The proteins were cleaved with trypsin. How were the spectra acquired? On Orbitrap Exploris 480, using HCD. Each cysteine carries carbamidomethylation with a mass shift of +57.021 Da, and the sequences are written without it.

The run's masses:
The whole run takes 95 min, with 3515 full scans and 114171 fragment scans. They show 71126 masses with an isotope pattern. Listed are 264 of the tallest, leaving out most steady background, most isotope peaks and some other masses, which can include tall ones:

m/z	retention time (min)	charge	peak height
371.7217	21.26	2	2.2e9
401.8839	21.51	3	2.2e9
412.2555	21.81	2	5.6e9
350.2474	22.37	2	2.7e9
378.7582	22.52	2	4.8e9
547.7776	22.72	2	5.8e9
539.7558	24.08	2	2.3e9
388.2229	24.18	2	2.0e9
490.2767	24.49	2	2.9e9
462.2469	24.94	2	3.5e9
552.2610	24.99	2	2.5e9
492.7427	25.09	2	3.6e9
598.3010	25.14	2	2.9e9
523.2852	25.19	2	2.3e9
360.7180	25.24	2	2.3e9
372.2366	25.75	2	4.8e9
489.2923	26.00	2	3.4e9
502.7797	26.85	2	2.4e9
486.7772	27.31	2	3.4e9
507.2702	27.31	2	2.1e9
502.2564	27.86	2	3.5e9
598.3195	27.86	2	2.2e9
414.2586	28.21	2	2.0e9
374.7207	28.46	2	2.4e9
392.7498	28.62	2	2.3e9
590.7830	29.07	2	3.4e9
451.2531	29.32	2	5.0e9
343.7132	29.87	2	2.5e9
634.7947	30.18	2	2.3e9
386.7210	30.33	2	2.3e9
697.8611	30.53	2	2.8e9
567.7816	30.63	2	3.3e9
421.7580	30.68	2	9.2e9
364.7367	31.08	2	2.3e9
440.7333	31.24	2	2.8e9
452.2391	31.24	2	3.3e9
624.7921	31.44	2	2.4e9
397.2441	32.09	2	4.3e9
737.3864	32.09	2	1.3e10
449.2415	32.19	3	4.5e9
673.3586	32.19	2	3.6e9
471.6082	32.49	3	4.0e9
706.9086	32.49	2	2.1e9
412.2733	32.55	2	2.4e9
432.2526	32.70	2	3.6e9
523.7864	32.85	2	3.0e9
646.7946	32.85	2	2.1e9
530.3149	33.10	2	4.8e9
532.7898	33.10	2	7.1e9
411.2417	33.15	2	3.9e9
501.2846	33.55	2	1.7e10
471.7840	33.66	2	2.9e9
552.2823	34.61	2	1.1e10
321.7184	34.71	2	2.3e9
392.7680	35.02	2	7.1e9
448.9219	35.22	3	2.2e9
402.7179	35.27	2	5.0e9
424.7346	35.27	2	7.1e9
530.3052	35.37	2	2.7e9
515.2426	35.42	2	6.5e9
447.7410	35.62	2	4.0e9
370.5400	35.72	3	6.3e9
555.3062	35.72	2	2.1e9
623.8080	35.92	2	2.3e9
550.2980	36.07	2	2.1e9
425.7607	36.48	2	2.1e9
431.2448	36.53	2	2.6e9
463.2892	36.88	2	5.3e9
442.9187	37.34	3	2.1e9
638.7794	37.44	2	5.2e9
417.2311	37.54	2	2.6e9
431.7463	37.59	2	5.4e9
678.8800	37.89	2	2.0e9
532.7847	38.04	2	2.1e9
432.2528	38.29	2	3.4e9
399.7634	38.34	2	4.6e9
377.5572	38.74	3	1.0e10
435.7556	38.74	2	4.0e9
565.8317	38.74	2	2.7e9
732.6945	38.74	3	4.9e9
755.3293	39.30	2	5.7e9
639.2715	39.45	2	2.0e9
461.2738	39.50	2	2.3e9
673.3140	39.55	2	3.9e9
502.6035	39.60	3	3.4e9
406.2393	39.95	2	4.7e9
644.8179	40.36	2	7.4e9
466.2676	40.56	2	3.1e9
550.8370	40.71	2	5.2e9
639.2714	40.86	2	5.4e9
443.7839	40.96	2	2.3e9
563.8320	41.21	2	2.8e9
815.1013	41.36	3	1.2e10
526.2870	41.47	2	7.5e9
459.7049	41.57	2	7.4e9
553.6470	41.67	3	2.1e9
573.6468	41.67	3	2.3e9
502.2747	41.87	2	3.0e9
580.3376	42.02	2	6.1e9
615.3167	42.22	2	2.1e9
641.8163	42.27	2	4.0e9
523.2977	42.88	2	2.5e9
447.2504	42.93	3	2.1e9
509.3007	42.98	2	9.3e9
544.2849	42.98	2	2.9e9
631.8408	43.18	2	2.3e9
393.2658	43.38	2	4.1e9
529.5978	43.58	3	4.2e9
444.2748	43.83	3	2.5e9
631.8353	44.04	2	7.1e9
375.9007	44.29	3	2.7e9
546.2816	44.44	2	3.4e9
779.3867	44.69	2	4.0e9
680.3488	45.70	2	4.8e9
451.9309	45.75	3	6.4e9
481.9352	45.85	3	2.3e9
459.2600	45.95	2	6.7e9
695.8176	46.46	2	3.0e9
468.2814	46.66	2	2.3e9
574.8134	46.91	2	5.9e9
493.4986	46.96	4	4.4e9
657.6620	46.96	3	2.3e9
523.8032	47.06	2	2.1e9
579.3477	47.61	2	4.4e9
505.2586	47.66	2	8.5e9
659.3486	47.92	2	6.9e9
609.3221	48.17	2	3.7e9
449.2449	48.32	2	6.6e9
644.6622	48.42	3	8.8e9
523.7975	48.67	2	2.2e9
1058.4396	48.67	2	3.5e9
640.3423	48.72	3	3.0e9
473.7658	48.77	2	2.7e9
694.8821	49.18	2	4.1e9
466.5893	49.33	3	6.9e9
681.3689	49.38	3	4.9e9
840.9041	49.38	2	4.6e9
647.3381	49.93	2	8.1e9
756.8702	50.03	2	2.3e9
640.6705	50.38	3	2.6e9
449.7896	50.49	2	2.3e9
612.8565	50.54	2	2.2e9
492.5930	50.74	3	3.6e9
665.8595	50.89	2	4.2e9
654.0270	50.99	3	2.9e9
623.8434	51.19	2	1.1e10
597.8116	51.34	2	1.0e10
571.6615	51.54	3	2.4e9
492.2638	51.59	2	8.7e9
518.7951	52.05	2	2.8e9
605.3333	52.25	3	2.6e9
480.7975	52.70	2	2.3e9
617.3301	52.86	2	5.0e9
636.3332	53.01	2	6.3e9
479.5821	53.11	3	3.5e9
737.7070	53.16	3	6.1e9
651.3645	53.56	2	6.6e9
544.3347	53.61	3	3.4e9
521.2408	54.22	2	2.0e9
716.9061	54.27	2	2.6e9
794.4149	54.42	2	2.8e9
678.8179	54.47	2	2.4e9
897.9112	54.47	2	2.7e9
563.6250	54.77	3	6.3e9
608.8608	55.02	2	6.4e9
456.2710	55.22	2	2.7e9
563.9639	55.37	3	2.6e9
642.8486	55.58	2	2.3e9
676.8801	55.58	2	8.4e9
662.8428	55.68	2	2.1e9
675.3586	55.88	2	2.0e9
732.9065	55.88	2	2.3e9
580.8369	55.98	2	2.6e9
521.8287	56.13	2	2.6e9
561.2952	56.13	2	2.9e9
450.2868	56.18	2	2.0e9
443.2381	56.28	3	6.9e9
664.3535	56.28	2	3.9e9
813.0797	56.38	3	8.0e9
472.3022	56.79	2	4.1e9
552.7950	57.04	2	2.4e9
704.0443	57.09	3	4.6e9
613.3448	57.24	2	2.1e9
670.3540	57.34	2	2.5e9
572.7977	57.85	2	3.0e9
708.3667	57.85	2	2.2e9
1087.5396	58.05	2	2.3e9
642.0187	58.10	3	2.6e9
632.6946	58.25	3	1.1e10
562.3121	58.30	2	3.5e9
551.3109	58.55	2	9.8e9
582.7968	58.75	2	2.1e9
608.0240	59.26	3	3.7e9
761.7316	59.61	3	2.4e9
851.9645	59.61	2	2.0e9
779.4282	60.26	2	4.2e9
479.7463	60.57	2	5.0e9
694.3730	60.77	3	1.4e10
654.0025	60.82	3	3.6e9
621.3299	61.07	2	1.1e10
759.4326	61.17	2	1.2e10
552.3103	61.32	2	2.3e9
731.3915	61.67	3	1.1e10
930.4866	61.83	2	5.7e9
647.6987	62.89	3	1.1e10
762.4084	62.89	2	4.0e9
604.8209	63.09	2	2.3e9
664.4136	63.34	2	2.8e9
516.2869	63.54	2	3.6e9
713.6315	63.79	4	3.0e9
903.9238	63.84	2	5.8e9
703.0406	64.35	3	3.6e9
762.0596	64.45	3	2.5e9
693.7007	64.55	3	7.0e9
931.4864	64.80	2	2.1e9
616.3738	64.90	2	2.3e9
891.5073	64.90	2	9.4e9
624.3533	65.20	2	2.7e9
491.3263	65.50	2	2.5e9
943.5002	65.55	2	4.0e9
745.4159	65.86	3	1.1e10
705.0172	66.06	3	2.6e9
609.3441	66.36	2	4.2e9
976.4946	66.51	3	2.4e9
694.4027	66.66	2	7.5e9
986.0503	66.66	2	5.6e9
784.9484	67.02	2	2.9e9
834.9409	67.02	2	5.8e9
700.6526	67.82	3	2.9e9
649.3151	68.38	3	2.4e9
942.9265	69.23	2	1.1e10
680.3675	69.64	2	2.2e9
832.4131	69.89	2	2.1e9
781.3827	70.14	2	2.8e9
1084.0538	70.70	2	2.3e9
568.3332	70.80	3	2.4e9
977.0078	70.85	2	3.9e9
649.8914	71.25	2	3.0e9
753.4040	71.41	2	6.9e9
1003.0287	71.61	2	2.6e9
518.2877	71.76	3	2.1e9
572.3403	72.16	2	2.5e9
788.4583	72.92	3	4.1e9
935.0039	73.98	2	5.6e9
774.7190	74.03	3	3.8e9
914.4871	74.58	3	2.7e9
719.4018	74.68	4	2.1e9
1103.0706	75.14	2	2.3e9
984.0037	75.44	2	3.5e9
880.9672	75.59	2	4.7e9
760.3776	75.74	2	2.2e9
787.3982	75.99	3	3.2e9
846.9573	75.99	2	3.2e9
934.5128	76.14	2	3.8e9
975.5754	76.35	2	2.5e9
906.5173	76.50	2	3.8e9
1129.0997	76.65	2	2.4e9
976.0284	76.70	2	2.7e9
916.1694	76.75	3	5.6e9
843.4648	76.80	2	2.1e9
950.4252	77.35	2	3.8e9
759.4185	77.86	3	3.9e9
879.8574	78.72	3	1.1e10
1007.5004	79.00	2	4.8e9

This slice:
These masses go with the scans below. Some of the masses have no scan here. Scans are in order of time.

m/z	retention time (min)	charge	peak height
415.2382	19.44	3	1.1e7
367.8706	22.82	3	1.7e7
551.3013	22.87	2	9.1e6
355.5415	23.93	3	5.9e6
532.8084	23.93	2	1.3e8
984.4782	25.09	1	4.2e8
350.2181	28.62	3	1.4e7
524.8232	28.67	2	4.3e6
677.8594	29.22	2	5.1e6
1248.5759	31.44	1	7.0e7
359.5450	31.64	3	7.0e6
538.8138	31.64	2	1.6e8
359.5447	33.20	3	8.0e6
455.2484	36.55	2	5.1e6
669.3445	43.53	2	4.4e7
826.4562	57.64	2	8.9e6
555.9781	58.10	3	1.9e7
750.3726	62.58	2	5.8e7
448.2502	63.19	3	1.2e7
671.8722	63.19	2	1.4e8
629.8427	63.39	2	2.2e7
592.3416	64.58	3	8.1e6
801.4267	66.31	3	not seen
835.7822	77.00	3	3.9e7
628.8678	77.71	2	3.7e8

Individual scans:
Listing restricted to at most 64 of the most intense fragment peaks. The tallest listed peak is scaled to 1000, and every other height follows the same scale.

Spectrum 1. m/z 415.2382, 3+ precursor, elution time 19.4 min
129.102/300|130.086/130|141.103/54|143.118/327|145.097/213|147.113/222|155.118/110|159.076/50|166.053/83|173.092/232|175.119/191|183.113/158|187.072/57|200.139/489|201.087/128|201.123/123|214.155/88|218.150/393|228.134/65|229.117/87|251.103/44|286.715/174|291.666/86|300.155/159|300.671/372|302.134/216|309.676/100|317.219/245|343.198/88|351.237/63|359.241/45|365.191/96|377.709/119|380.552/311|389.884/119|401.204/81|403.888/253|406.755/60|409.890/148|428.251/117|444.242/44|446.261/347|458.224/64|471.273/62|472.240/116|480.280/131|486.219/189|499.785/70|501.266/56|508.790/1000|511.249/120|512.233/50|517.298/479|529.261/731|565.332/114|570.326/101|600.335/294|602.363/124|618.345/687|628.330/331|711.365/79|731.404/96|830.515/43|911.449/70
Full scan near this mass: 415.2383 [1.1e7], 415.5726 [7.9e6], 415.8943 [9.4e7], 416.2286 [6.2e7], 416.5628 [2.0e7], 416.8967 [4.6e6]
Peptide call: K(me)EEQIEVRAK, probability 0.80 or KEE(me)QIEVRAK, probability 0.05 or KE(me)EQIEVRAK, probability 0.05
Positional isomers that this scan does not fully resolve.
Ion assignments (top candidate): y1-18 (129.102) | y1-17 (130.086) | y1 (147.113) | y2-18 (200.139) | y2-17 (201.123) | y2 (218.150) | b3 (401.204) | a4 (501.266) | b4-18 (511.249) | b4-17 (512.233) | b4 (529.261) | y5 (602.363)

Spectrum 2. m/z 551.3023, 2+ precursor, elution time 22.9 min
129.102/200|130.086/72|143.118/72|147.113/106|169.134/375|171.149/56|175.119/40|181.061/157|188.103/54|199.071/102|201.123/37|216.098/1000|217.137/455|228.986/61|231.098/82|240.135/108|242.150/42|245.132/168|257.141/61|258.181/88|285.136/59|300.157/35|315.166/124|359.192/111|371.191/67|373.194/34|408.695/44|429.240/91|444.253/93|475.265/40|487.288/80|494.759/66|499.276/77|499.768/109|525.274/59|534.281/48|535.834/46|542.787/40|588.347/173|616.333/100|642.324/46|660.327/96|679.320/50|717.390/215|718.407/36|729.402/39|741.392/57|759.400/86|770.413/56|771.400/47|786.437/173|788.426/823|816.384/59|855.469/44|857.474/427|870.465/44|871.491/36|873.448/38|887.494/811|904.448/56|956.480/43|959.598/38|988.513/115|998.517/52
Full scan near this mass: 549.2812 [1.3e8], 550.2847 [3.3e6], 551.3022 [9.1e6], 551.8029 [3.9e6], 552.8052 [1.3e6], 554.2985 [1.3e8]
Peptide call: IMAGIEKPDK, probability 0.99
Ion assignments: y1-18 (129.102) | y1-17 (130.086) | y1 (147.113) | a2 (217.137) | int(AGI) (242.150) | b2 (245.132) | y5-17(2+) (300.157) | y3 (359.192) | int(AGIE) (371.191) | b4 (373.194) | y8(2+) (429.240) | y4 (487.288) | y9(2+) (494.759) | parent-17(2+) (542.787) | y5 (616.333) | y7 (786.437) | y8 (857.474) | y9 (988.513)

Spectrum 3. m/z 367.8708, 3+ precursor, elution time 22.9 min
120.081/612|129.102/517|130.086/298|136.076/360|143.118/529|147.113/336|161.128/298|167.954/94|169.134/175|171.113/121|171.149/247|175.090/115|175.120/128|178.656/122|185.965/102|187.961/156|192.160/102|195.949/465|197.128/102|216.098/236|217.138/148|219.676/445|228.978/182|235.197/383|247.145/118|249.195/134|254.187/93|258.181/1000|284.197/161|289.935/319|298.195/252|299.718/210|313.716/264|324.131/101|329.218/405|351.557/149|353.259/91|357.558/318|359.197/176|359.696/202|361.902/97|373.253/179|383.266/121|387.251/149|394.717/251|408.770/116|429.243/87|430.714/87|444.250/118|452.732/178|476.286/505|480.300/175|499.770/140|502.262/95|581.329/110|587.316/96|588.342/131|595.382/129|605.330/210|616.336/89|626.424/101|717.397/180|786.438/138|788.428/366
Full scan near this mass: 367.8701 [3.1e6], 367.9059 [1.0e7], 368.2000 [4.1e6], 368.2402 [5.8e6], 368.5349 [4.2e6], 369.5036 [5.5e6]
Same neutral mass as scan 2, in a different charge state and at about the same time. Recurring here: scan 2's y1, y3, y5, y7 and y8(2+).
Peptide call: IMAGIEKPDK, probability 0.90
Ion assignments: y1-18 (129.102) | y1-17 (130.086) | y1 (147.113) | a2 (217.138) | y3 (359.197) | y8(2+) (429.243) | y5 (616.336) | y7 (786.438)

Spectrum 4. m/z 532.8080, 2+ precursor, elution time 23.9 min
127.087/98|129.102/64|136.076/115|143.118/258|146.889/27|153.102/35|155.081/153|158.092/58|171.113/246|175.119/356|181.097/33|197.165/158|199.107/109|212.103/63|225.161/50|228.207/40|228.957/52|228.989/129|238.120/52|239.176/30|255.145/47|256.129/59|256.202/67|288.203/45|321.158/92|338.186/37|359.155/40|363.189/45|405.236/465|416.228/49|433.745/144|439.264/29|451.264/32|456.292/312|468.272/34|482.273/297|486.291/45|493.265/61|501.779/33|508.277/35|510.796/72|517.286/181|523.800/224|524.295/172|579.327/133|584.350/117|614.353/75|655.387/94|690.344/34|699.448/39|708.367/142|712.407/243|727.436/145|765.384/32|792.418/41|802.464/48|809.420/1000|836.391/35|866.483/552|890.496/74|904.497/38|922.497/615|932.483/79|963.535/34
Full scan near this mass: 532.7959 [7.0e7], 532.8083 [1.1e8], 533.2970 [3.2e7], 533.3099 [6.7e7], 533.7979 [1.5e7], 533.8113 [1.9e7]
Peptide call: K(me)LTEQLYR, probability 0.90
Ion assignments: Y immonium (136.076) | y1-17 (158.092) | y1 (175.119) | a2 (228.207) | b2-17 (239.176) | b2 (256.202) | y2-17 (321.158) | y2 (338.186) | int(TEQ) (359.155) | y3 (451.264) | b4 (486.291) | parent-18(2+) (523.800) | parent-17(2+) (524.295) | y4 (579.327) | b5 (614.353) | y5 (708.367) | b6 (727.436) | y6 (809.420) | b7 (890.496) | y7-18 (904.497) | y7 (922.497)

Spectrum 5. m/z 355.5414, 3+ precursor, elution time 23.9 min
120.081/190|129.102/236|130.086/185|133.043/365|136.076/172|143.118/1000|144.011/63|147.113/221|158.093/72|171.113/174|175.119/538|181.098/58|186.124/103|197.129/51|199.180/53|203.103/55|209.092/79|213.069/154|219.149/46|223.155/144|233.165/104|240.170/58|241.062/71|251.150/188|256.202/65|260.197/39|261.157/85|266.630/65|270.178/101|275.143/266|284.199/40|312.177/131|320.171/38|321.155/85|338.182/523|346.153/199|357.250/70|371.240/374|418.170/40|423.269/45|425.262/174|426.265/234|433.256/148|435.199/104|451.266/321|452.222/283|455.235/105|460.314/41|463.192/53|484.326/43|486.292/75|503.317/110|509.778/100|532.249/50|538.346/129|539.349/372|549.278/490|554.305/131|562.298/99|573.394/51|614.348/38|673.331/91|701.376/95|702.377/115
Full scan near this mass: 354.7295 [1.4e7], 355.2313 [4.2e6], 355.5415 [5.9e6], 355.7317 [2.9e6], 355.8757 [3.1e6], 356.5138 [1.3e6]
Same neutral mass as scan 4, at another charge and at about the same time. Recurring here: that scan's b2, b4, b5, y1, y2 and y3.
Peptide call: K(me)LTEQLYR, probability 0.90
Ion assignments: Y immonium (136.076) | y1-17 (158.093) | y1 (175.119) | b2 (256.202) | y2-18 (320.171) | y2-17 (321.155) | y2 (338.182) | b3 (357.250) | y3-18 (433.256) | y3 (451.266) | b4 (486.292) | y4-17 (562.298) | b5 (614.348)

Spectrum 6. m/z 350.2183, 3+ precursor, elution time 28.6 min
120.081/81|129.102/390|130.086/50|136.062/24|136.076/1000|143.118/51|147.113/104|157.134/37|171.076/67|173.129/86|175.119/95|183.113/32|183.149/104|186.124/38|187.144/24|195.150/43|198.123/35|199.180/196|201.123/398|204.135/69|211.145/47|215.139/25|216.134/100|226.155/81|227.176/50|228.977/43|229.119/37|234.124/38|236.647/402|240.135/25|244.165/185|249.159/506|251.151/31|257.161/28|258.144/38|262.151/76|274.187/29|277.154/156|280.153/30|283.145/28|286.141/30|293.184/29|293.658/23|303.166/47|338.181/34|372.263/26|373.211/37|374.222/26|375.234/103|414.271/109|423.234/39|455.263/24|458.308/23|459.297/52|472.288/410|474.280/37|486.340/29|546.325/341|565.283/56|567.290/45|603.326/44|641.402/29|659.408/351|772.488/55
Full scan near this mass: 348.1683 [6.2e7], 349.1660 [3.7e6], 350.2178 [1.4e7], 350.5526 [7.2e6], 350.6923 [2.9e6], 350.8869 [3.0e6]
Peptide call: LYLLSSKPK, probability 0.99
Ion assignments: y1-18 (129.102) | y1-17 (130.086) | Y immonium (136.076) | y1 (147.113) | int(LS-28) (173.129) | int(LS-18) (183.113) | int(SK-18) (198.123) | int(LL-28) (199.180) | int(LS) (201.123) | int(SK) (216.134) | y2-18 (226.155) | int(LL) (227.176) | y2 (244.165) | a2 (249.159) | b2 (277.154) | int(SSK) (303.166) | y3 (372.263) | y4 (459.297) | y5 (546.325) | y6-18 (641.402) | y6 (659.408) | y7 (772.488)

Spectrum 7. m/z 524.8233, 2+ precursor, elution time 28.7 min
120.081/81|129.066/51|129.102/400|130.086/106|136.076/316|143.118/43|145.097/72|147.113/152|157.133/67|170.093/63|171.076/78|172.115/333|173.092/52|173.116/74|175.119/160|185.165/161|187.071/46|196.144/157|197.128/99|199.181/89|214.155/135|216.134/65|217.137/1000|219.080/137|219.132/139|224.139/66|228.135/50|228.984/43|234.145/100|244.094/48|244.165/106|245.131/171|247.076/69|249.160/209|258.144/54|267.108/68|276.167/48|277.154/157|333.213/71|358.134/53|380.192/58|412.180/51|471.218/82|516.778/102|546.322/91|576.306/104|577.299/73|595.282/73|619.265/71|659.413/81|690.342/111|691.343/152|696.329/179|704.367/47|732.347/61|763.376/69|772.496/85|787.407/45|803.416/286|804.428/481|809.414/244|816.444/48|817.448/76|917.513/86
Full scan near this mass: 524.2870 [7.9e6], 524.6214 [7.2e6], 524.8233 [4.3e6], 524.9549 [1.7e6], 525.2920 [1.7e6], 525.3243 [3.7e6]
The same neutral mass as scan 6, at another charge and at about the same time. The peaks in common include that scan's b2, y1, y2, y5, y6 and y7.
Peptide call: LYLLSSKPK, probability 0.99
Ion assignments: y1-18 (129.102) | y1-17 (130.086) | Y immonium (136.076) | y1 (147.113) | y2 (244.165) | a2 (249.160) | b2 (277.154) | y5 (546.322) | y6 (659.413) | y7 (772.496)

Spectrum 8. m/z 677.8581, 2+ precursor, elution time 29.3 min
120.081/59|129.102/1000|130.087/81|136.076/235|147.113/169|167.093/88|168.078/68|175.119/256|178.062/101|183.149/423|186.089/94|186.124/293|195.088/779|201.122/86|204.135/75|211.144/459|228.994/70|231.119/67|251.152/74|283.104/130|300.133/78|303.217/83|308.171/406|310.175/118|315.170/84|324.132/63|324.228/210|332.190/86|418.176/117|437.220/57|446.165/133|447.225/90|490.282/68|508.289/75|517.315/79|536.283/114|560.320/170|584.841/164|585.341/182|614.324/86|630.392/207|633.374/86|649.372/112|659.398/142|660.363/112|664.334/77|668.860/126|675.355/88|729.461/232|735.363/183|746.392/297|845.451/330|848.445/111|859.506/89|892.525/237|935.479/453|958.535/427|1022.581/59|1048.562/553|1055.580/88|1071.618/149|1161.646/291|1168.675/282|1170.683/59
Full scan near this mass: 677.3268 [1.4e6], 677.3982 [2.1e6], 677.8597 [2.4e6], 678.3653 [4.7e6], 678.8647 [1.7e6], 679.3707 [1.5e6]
Peptide call: QGNYYVIVDRK, probability 0.99
Ion assignments: y1-18 (129.102) | y1-17 (130.087) | Y immonium (136.076) | y1 (147.113) | b2-18 (168.078) | b2 (186.089) | b3-17 (283.104) | b3 (300.133) | y2 (303.217) | b4-17 (446.165) | y4 (517.315) | y5 (630.392) | parent-18(2+) (668.860) | y6 (729.461) | y7 (892.525) | y8 (1055.580)

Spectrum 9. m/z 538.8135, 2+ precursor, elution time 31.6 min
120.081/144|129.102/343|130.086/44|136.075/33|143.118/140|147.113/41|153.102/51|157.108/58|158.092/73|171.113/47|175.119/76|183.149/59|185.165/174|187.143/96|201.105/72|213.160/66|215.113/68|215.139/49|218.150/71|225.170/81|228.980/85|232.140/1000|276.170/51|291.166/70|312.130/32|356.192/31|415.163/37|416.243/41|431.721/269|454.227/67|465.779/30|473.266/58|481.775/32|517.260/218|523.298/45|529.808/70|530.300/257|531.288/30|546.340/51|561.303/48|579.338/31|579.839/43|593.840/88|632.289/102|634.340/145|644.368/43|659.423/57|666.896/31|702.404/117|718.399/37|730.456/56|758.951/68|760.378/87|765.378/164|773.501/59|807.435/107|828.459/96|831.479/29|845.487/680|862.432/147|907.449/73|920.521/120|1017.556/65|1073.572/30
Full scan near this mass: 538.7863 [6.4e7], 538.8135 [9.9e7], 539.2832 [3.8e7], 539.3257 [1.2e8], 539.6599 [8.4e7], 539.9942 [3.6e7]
Peptide call: RIYLLADGR, probability 0.99
Ion assignments: Y immonium (136.075) | y1-18 (157.108) | y1-17 (158.092) | y1 (175.119) | y2-17 (215.113) | y2 (232.140) | parent-18(2+) (529.808) | parent-17(2+) (530.300) | y5 (531.288) | b4 (546.340) | y6 (644.368) | b5 (659.423) | b6 (730.456) | y7 (807.435) | b7-17 (828.459) | b7 (845.487) | y8 (920.521)

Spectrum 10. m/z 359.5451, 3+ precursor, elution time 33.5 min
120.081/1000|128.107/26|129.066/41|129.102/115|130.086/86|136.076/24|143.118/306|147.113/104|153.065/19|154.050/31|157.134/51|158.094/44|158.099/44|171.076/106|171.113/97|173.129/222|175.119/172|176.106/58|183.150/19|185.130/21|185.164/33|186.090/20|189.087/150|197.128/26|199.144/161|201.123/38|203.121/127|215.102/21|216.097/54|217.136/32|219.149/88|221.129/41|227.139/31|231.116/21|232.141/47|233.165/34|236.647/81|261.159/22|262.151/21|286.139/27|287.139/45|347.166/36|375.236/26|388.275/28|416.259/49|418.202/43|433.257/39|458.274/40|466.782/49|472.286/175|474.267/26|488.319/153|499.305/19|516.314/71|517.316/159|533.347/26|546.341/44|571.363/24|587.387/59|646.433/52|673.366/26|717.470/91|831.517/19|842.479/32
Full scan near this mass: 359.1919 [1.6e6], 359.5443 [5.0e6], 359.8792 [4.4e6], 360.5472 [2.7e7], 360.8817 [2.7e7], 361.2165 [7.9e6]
The same neutral mass as scan 9, at another charge, but 2 min later. Shared peaks include that scan's b4, y1 and y2.
Peptide call: RIYLLADGR, probability 0.90
Ion assignments: Y immonium (136.076) | y1-17 (158.094) | y1 (175.119) | y2 (232.141) | y3 (347.166) | y4 (418.202) | b3 (433.257) | b4 (546.341)

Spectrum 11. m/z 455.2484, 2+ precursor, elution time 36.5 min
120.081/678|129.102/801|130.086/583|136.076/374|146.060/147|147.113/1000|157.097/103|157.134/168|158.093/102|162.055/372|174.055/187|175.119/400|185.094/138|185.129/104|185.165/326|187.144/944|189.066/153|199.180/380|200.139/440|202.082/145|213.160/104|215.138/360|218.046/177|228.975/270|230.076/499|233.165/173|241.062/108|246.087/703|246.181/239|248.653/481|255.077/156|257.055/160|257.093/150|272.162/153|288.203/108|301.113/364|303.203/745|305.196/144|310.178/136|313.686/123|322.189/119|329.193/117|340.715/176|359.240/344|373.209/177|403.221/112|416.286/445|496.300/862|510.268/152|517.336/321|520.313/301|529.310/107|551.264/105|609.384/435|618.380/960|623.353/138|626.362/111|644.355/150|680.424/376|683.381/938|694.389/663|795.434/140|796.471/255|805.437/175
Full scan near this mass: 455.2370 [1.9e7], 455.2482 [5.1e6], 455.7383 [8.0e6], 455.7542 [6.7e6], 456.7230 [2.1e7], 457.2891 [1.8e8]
Peptide call: NDALHALR, probability 0.99
Ion assignments: y1-17 (158.093) | y1 (175.119) | a2 (202.082) | b2 (230.076) | y4(2+) (248.653) | y2 (288.203) | b3 (301.113) | y5(2+) (305.196) | int(ALH) (322.189) | y6(2+) (340.715) | y3 (359.240) | y4 (496.300) | b5 (551.264) | y5 (609.384) | y6 (680.424)

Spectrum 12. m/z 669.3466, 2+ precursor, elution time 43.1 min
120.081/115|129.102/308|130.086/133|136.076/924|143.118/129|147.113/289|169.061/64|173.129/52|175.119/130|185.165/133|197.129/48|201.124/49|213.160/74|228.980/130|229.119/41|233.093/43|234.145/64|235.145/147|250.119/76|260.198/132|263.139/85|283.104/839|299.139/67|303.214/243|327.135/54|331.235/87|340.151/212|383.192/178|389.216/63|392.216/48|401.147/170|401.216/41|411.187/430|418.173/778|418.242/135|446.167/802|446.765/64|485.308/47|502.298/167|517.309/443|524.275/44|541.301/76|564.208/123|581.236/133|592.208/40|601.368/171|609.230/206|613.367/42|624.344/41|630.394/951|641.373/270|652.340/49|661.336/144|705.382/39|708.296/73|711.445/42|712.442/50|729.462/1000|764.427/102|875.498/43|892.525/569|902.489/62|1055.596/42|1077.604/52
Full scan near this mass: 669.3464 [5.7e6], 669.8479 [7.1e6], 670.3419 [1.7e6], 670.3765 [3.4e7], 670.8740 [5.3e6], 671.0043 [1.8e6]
Compared with scan 8, the neutral mass is about 17.02 Da lighter. Recurring here: that scan's y1, y2, y4, y5, y6, y7 and y8. Shifted by that mass: scan 8's b2 to 169.061, b3 to 283.104.
Peptide call: (pyro)-QGNYYVIVDRK, probability 0.99
Ion assignments: y1-18 (129.102) | y1-17 (130.086) | Y immonium (136.076) | y1 (147.113) | b2 (169.061) | int(VI-28) (185.165) | int(VI) (213.160) | int(YV-28) (235.145) | int(YV) (263.139) | b3 (283.104) | int(YY-28) (299.139) | y2 (303.214) | int(YY) (327.135) | y3-17 (401.216) | a4 (418.173) | y3 (418.242) | b4 (446.167) | y7(2+) (446.765) | y4 (517.309) | a5 (581.236) | b5-17 (592.208) | b5 (609.230) | y5-17 (613.367) | y5 (630.394) | b6 (708.296) | y6-18 (711.445) | y6-17 (712.442) | y6 (729.462) | y7-17 (875.498) | y7 (892.525) | y8 (1055.596)

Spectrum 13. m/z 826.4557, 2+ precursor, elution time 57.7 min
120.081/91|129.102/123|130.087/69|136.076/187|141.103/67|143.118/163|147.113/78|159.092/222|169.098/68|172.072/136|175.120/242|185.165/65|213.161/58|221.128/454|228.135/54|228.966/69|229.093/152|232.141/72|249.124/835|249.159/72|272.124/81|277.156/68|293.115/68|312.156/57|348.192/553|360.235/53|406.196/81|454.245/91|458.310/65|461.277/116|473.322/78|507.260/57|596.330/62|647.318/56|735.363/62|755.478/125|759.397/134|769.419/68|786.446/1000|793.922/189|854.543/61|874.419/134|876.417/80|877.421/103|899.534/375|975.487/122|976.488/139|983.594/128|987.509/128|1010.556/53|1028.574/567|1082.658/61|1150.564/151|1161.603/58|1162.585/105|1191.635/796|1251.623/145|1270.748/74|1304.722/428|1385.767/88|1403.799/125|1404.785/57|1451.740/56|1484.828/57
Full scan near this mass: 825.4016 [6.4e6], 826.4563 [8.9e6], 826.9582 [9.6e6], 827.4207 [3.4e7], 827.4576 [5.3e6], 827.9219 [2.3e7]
Peptide call: no confident match

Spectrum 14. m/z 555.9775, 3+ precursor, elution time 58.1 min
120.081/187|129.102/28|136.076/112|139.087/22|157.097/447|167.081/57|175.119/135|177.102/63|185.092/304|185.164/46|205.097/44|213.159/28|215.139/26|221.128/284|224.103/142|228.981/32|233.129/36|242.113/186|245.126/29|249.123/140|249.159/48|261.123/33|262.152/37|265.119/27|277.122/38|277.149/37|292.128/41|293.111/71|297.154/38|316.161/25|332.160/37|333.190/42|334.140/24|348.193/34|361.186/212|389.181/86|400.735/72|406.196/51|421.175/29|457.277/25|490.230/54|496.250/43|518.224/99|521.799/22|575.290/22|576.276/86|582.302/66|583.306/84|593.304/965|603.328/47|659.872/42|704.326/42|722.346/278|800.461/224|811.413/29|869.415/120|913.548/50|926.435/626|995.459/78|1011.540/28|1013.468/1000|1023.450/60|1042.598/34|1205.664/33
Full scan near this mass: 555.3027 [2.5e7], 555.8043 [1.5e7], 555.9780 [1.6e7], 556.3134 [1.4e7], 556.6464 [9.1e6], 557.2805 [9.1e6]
Peptide call: unknown

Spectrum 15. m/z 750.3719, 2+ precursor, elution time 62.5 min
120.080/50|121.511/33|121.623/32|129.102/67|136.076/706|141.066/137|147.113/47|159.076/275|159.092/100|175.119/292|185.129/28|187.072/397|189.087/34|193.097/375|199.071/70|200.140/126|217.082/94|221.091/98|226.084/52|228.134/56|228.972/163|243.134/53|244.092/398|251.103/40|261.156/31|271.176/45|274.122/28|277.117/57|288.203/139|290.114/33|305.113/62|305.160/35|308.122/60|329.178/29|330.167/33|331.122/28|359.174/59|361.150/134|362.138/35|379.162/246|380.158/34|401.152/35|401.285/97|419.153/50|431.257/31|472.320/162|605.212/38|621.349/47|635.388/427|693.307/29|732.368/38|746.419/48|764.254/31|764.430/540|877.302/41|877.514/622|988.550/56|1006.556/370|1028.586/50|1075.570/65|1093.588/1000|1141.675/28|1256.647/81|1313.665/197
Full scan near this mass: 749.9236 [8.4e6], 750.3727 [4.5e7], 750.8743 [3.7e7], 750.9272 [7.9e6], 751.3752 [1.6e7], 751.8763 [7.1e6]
Peptide call: GEGYSELEYAILR, probability 0.99
Ion assignments: Y immonium (136.076) | a2 (159.076) | y1 (175.119) | int(AI) (185.129) | b2 (187.072) | int(SE-28) (189.087) | int(GY-28) (193.097) | int(SE-18) (199.071) | int(SE) (217.082) | int(GY) (221.091) | b3-18 (226.084) | int(EL) (243.134) | b3 (244.092) | int(YS) (251.103) | y2-17 (271.176) | y2 (288.203) | int(GYS-18) (290.114) | int(GYS) (308.122) | int(SEL) (330.167) | y3 (401.285) | y4 (472.320) | y5 (635.388) | y6-18 (746.419) | y6 (764.430) | y7 (877.514) | y8-18 (988.550) | y8 (1006.556) | y9-18 (1075.570) | y9 (1093.588) | y10 (1256.647) | y11 (1313.665)

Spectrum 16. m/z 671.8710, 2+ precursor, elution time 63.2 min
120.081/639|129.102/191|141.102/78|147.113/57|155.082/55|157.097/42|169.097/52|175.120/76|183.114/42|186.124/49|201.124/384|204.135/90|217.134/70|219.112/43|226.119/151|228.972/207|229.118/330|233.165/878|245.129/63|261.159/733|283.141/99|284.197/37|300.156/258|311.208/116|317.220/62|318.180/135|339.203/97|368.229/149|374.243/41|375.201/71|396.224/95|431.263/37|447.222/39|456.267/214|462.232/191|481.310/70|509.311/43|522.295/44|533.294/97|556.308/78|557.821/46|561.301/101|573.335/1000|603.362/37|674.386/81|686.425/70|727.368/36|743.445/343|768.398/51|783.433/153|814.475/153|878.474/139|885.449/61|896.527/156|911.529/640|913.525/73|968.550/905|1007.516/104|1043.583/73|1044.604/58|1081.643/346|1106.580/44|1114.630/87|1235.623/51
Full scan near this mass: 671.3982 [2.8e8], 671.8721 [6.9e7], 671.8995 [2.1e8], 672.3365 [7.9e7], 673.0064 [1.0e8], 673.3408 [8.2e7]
Peptide call: DLAFLIHTDLGK, probability 0.99
Ion assignments: F immonium (120.081) | y1-18 (129.102) | y1 (147.113) | y2-18 (186.124) | a2 (201.124) | y2 (204.135) | b2 (229.118) | b3 (300.156) | y3 (317.220) | b4 (447.222) | y9(2+) (522.295) | y5 (533.294) | y10(2+) (557.821) | b10-18(2+) (561.301) | y7 (783.433) | y8 (896.527) | y9 (1043.583) | y10 (1114.630)
Likely also present: IFLGPAGIPLSTR/2 at m/z 671.40, with y1 (175.120) | b2 (261.159) | b3 (374.243) | b4 (431.263) | y5 (573.335) | y6 (686.425) | y7 (743.445) | y8 (814.475) | y9 (911.529) | y10 (968.550) | y11 (1081.643)

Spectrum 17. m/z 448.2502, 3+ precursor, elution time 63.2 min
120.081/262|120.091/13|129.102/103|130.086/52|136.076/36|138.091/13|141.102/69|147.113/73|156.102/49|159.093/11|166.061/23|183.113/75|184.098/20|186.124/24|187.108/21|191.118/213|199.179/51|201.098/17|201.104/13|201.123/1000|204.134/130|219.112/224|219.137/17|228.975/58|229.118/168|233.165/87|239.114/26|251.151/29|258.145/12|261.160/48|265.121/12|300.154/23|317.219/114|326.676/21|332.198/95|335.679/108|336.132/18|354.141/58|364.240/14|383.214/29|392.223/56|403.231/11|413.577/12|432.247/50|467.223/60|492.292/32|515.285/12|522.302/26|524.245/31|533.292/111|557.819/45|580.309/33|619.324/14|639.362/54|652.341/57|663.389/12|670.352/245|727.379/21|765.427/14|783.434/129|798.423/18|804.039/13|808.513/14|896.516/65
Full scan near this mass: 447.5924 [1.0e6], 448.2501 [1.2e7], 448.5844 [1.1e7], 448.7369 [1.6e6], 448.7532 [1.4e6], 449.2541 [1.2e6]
Same neutral mass as scan 16, in a different charge state and at about the same time. Shared peaks include scan 16's y1, y2, y3, y5, y7, y8, y9(2+) and y10(2+).
Peptide call: DLAFLIHTDLGK, probability 0.99
Ion assignments: F immonium (120.081) | y1-18 (129.102) | y1-17 (130.086) | y1 (147.113) | y2-18 (186.124) | y2-17 (187.108) | int(AF-28) (191.118) | a2 (201.123) | y2 (204.134) | int(AF) (219.112) | b2 (229.118) | int(FL-28) (233.165) | int(HT) (239.114) | int(IH) (251.151) | y5-18(2+) (258.145) | int(FL) (261.160) | b3 (300.154) | y3 (317.219) | y6-18(2+) (326.676) | int(LAF) (332.198) | y6(2+) (335.679) | int(HTD-18) (336.132) | int(HTD) (354.141) | y7-18(2+) (383.214) | y7(2+) (392.223) | y4 (432.247) | int(IHTD) (467.223) | y5-18 (515.285) | y9(2+) (522.302) | y5 (533.292) | y10(2+) (557.819) | y6-18 (652.341) | y6 (670.352) | y7-18 (765.427) | y7 (783.434) | y8 (896.516)

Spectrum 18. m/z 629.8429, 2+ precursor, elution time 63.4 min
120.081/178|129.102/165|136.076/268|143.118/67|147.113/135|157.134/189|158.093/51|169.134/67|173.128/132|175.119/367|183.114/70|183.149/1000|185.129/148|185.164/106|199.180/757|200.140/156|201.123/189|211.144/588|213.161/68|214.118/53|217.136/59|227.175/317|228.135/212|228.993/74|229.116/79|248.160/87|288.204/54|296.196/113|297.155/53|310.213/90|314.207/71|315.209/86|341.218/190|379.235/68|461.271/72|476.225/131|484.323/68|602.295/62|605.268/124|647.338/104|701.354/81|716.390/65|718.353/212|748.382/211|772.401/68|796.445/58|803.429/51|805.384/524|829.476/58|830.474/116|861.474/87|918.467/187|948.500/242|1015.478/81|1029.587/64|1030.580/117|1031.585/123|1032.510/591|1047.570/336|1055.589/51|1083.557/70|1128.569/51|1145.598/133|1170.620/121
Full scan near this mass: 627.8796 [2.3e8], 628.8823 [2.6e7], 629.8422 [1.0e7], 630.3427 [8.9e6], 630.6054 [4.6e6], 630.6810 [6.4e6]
Peptide call: no reliable match

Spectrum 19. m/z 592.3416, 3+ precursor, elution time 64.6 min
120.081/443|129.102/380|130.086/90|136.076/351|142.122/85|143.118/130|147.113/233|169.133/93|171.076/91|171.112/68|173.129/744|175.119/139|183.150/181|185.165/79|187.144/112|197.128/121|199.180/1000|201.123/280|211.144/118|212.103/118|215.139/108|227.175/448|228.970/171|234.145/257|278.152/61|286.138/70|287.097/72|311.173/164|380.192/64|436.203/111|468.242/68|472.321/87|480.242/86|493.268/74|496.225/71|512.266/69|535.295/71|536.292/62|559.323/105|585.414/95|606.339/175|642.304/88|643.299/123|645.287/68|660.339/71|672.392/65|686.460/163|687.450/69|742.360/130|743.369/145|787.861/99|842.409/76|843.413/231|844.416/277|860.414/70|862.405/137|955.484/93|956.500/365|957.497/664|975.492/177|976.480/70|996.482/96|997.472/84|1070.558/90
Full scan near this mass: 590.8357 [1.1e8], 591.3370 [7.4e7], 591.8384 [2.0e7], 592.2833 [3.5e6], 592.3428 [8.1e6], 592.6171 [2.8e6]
Peptide call: HNIGLAPDTGLTLILAR, probability 0.60 or something else, probability 0.40
Ion assignments: y1 (175.119) | y4 (472.321) | b10-17(2+) (480.242) | b5 (535.295) | b11-18(2+) (536.292) | y5 (585.414) | b6 (606.339) | y6 (686.460) | b10 (976.480)

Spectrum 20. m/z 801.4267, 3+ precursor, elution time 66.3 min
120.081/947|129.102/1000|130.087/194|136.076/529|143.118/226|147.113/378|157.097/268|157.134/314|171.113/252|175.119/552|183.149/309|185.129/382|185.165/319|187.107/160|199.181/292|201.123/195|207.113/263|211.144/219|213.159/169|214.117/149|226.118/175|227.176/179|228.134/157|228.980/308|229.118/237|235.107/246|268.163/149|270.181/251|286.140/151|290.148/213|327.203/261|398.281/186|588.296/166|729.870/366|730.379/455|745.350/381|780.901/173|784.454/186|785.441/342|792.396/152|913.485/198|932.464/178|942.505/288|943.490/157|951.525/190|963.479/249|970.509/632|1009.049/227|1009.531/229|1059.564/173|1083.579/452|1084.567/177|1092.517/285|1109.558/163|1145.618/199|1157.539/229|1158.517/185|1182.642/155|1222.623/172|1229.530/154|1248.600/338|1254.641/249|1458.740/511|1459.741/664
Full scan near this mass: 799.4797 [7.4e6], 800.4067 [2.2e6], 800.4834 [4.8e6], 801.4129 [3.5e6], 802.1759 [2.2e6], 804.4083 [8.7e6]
Peptide call: unidentified
Seems to contain ions of: GVLGVIDGMTPLGVESESDIKER/3 at m/z 801.08, with b2 (157.097) | y1 (175.119) | b3 (270.181) | b4 (327.203) | b10 (943.490) | y8 (963.479) | y9 (1092.517) | y11 (1248.600) | y13 (1458.740)

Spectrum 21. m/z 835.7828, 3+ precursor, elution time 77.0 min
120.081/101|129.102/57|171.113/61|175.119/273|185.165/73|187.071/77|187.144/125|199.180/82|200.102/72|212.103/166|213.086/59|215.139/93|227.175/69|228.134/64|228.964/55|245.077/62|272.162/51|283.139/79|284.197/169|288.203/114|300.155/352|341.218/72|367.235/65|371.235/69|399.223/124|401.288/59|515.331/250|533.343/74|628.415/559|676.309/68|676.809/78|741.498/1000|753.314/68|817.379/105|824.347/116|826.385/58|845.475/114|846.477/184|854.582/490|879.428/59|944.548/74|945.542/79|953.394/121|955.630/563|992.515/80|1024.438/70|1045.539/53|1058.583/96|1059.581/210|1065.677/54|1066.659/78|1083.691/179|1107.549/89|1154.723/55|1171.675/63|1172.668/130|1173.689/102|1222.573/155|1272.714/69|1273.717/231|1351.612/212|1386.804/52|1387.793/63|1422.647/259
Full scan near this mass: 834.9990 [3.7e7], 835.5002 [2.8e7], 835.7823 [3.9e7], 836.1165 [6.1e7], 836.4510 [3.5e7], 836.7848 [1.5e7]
Peptide call: ADLVATGHNLDDEAQTIIINLLR, probability 0.99
Ion assignments: int(VA) (171.113) | y1 (175.119) | b2 (187.071) | int(TI-28) (187.144) | int(II-28) (199.180) | int(AQ) (200.102) | int(TI) (215.139) | int(II) (227.175) | int(NL) (228.134) | int(DE) (245.077) | a3 (272.162) | int(LVA) (284.197) | y2 (288.203) | b3 (300.155) | int(IIN) (341.218) | b4 (399.223) | y3 (401.288) | y4 (515.331) | y9-18(2+) (533.343) | y5 (628.415) | b13(2+) (676.309) | b13(2+) 13C (676.809) | y6 (741.498) | b16-18(2+) (817.379) | b16(2+) (826.385) | y7 (854.582) | b9 (879.428) | y8 (955.630) | b10 (992.515) | y19-17(2+) (1045.539) | y9-18 (1065.677) | y9-17 (1066.659) | y9 (1083.691) | b11 (1107.549) | y10 (1154.723) | b12 (1222.573) | b13 (1351.612) | b14 (1422.647)

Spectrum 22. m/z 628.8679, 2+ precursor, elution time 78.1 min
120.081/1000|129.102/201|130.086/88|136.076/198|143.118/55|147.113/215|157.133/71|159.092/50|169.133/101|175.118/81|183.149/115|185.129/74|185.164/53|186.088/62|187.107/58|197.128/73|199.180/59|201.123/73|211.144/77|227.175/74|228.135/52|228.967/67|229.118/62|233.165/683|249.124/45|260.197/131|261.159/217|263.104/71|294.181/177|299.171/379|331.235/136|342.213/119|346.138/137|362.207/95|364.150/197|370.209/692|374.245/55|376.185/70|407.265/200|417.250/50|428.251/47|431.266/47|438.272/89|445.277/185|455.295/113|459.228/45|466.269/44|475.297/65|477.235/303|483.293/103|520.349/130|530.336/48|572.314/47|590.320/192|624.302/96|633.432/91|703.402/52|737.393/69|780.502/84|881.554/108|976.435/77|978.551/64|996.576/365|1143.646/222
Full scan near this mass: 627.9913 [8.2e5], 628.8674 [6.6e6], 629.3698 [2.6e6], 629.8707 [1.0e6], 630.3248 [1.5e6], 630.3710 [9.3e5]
Peptide call: IFDTFLILFK, probability 0.99
Ion assignments: F immonium (120.081) | y1-18 (129.102) | y1-17 (130.086) | y1 (147.113) | int(LI-28) (199.180) | int(LI) (227.175) | a2 (233.165) | int(TF) (249.124) | b2 (261.159) | int(FD) (263.104) | y2 (294.181) | int(FDT-18) (346.138) | int(TFL) (362.207) | int(FDT) (364.150) | int(FLI) (374.245) | b3 (376.185) | y3 (407.265) | b4-18 (459.228) | b4 (477.235) | y4 (520.349) | b5 (624.302) | y5 (633.432) | b6 (737.393) | y6 (780.502) | y7 (881.554) | y8 (996.576) | y9 (1143.646)

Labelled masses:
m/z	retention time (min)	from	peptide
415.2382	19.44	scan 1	K(me)EEQIEVRAK (site uncertain)
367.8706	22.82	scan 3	IMAGIEKPDK
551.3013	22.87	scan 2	IMAGIEKPDK
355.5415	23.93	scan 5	K(me)LTEQLYR
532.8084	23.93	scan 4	K(me)LTEQLYR
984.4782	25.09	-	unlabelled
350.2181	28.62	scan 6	LYLLSSKPK
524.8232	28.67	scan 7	LYLLSSKPK
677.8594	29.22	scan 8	QGNYYVIVDRK
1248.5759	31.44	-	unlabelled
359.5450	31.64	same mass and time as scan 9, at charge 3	RIYLLADGR
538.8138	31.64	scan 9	RIYLLADGR
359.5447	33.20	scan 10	RIYLLADGR
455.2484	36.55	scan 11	NDALHALR
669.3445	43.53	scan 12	(pyro)-QGNYYVIVDRK
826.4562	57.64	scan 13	unlabelled
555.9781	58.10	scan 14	unlabelled
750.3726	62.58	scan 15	GEGYSELEYAILR
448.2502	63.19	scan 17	DLAFLIHTDLGK
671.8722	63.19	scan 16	DLAFLIHTDLGK
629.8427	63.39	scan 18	unlabelled
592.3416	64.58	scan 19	HNIGLAPDTGLTLILAR (uncertain)
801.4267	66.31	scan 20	unlabelled
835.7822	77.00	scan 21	ADLVATGHNLDDEAQTIIINLLR
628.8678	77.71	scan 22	IFDTFLILFK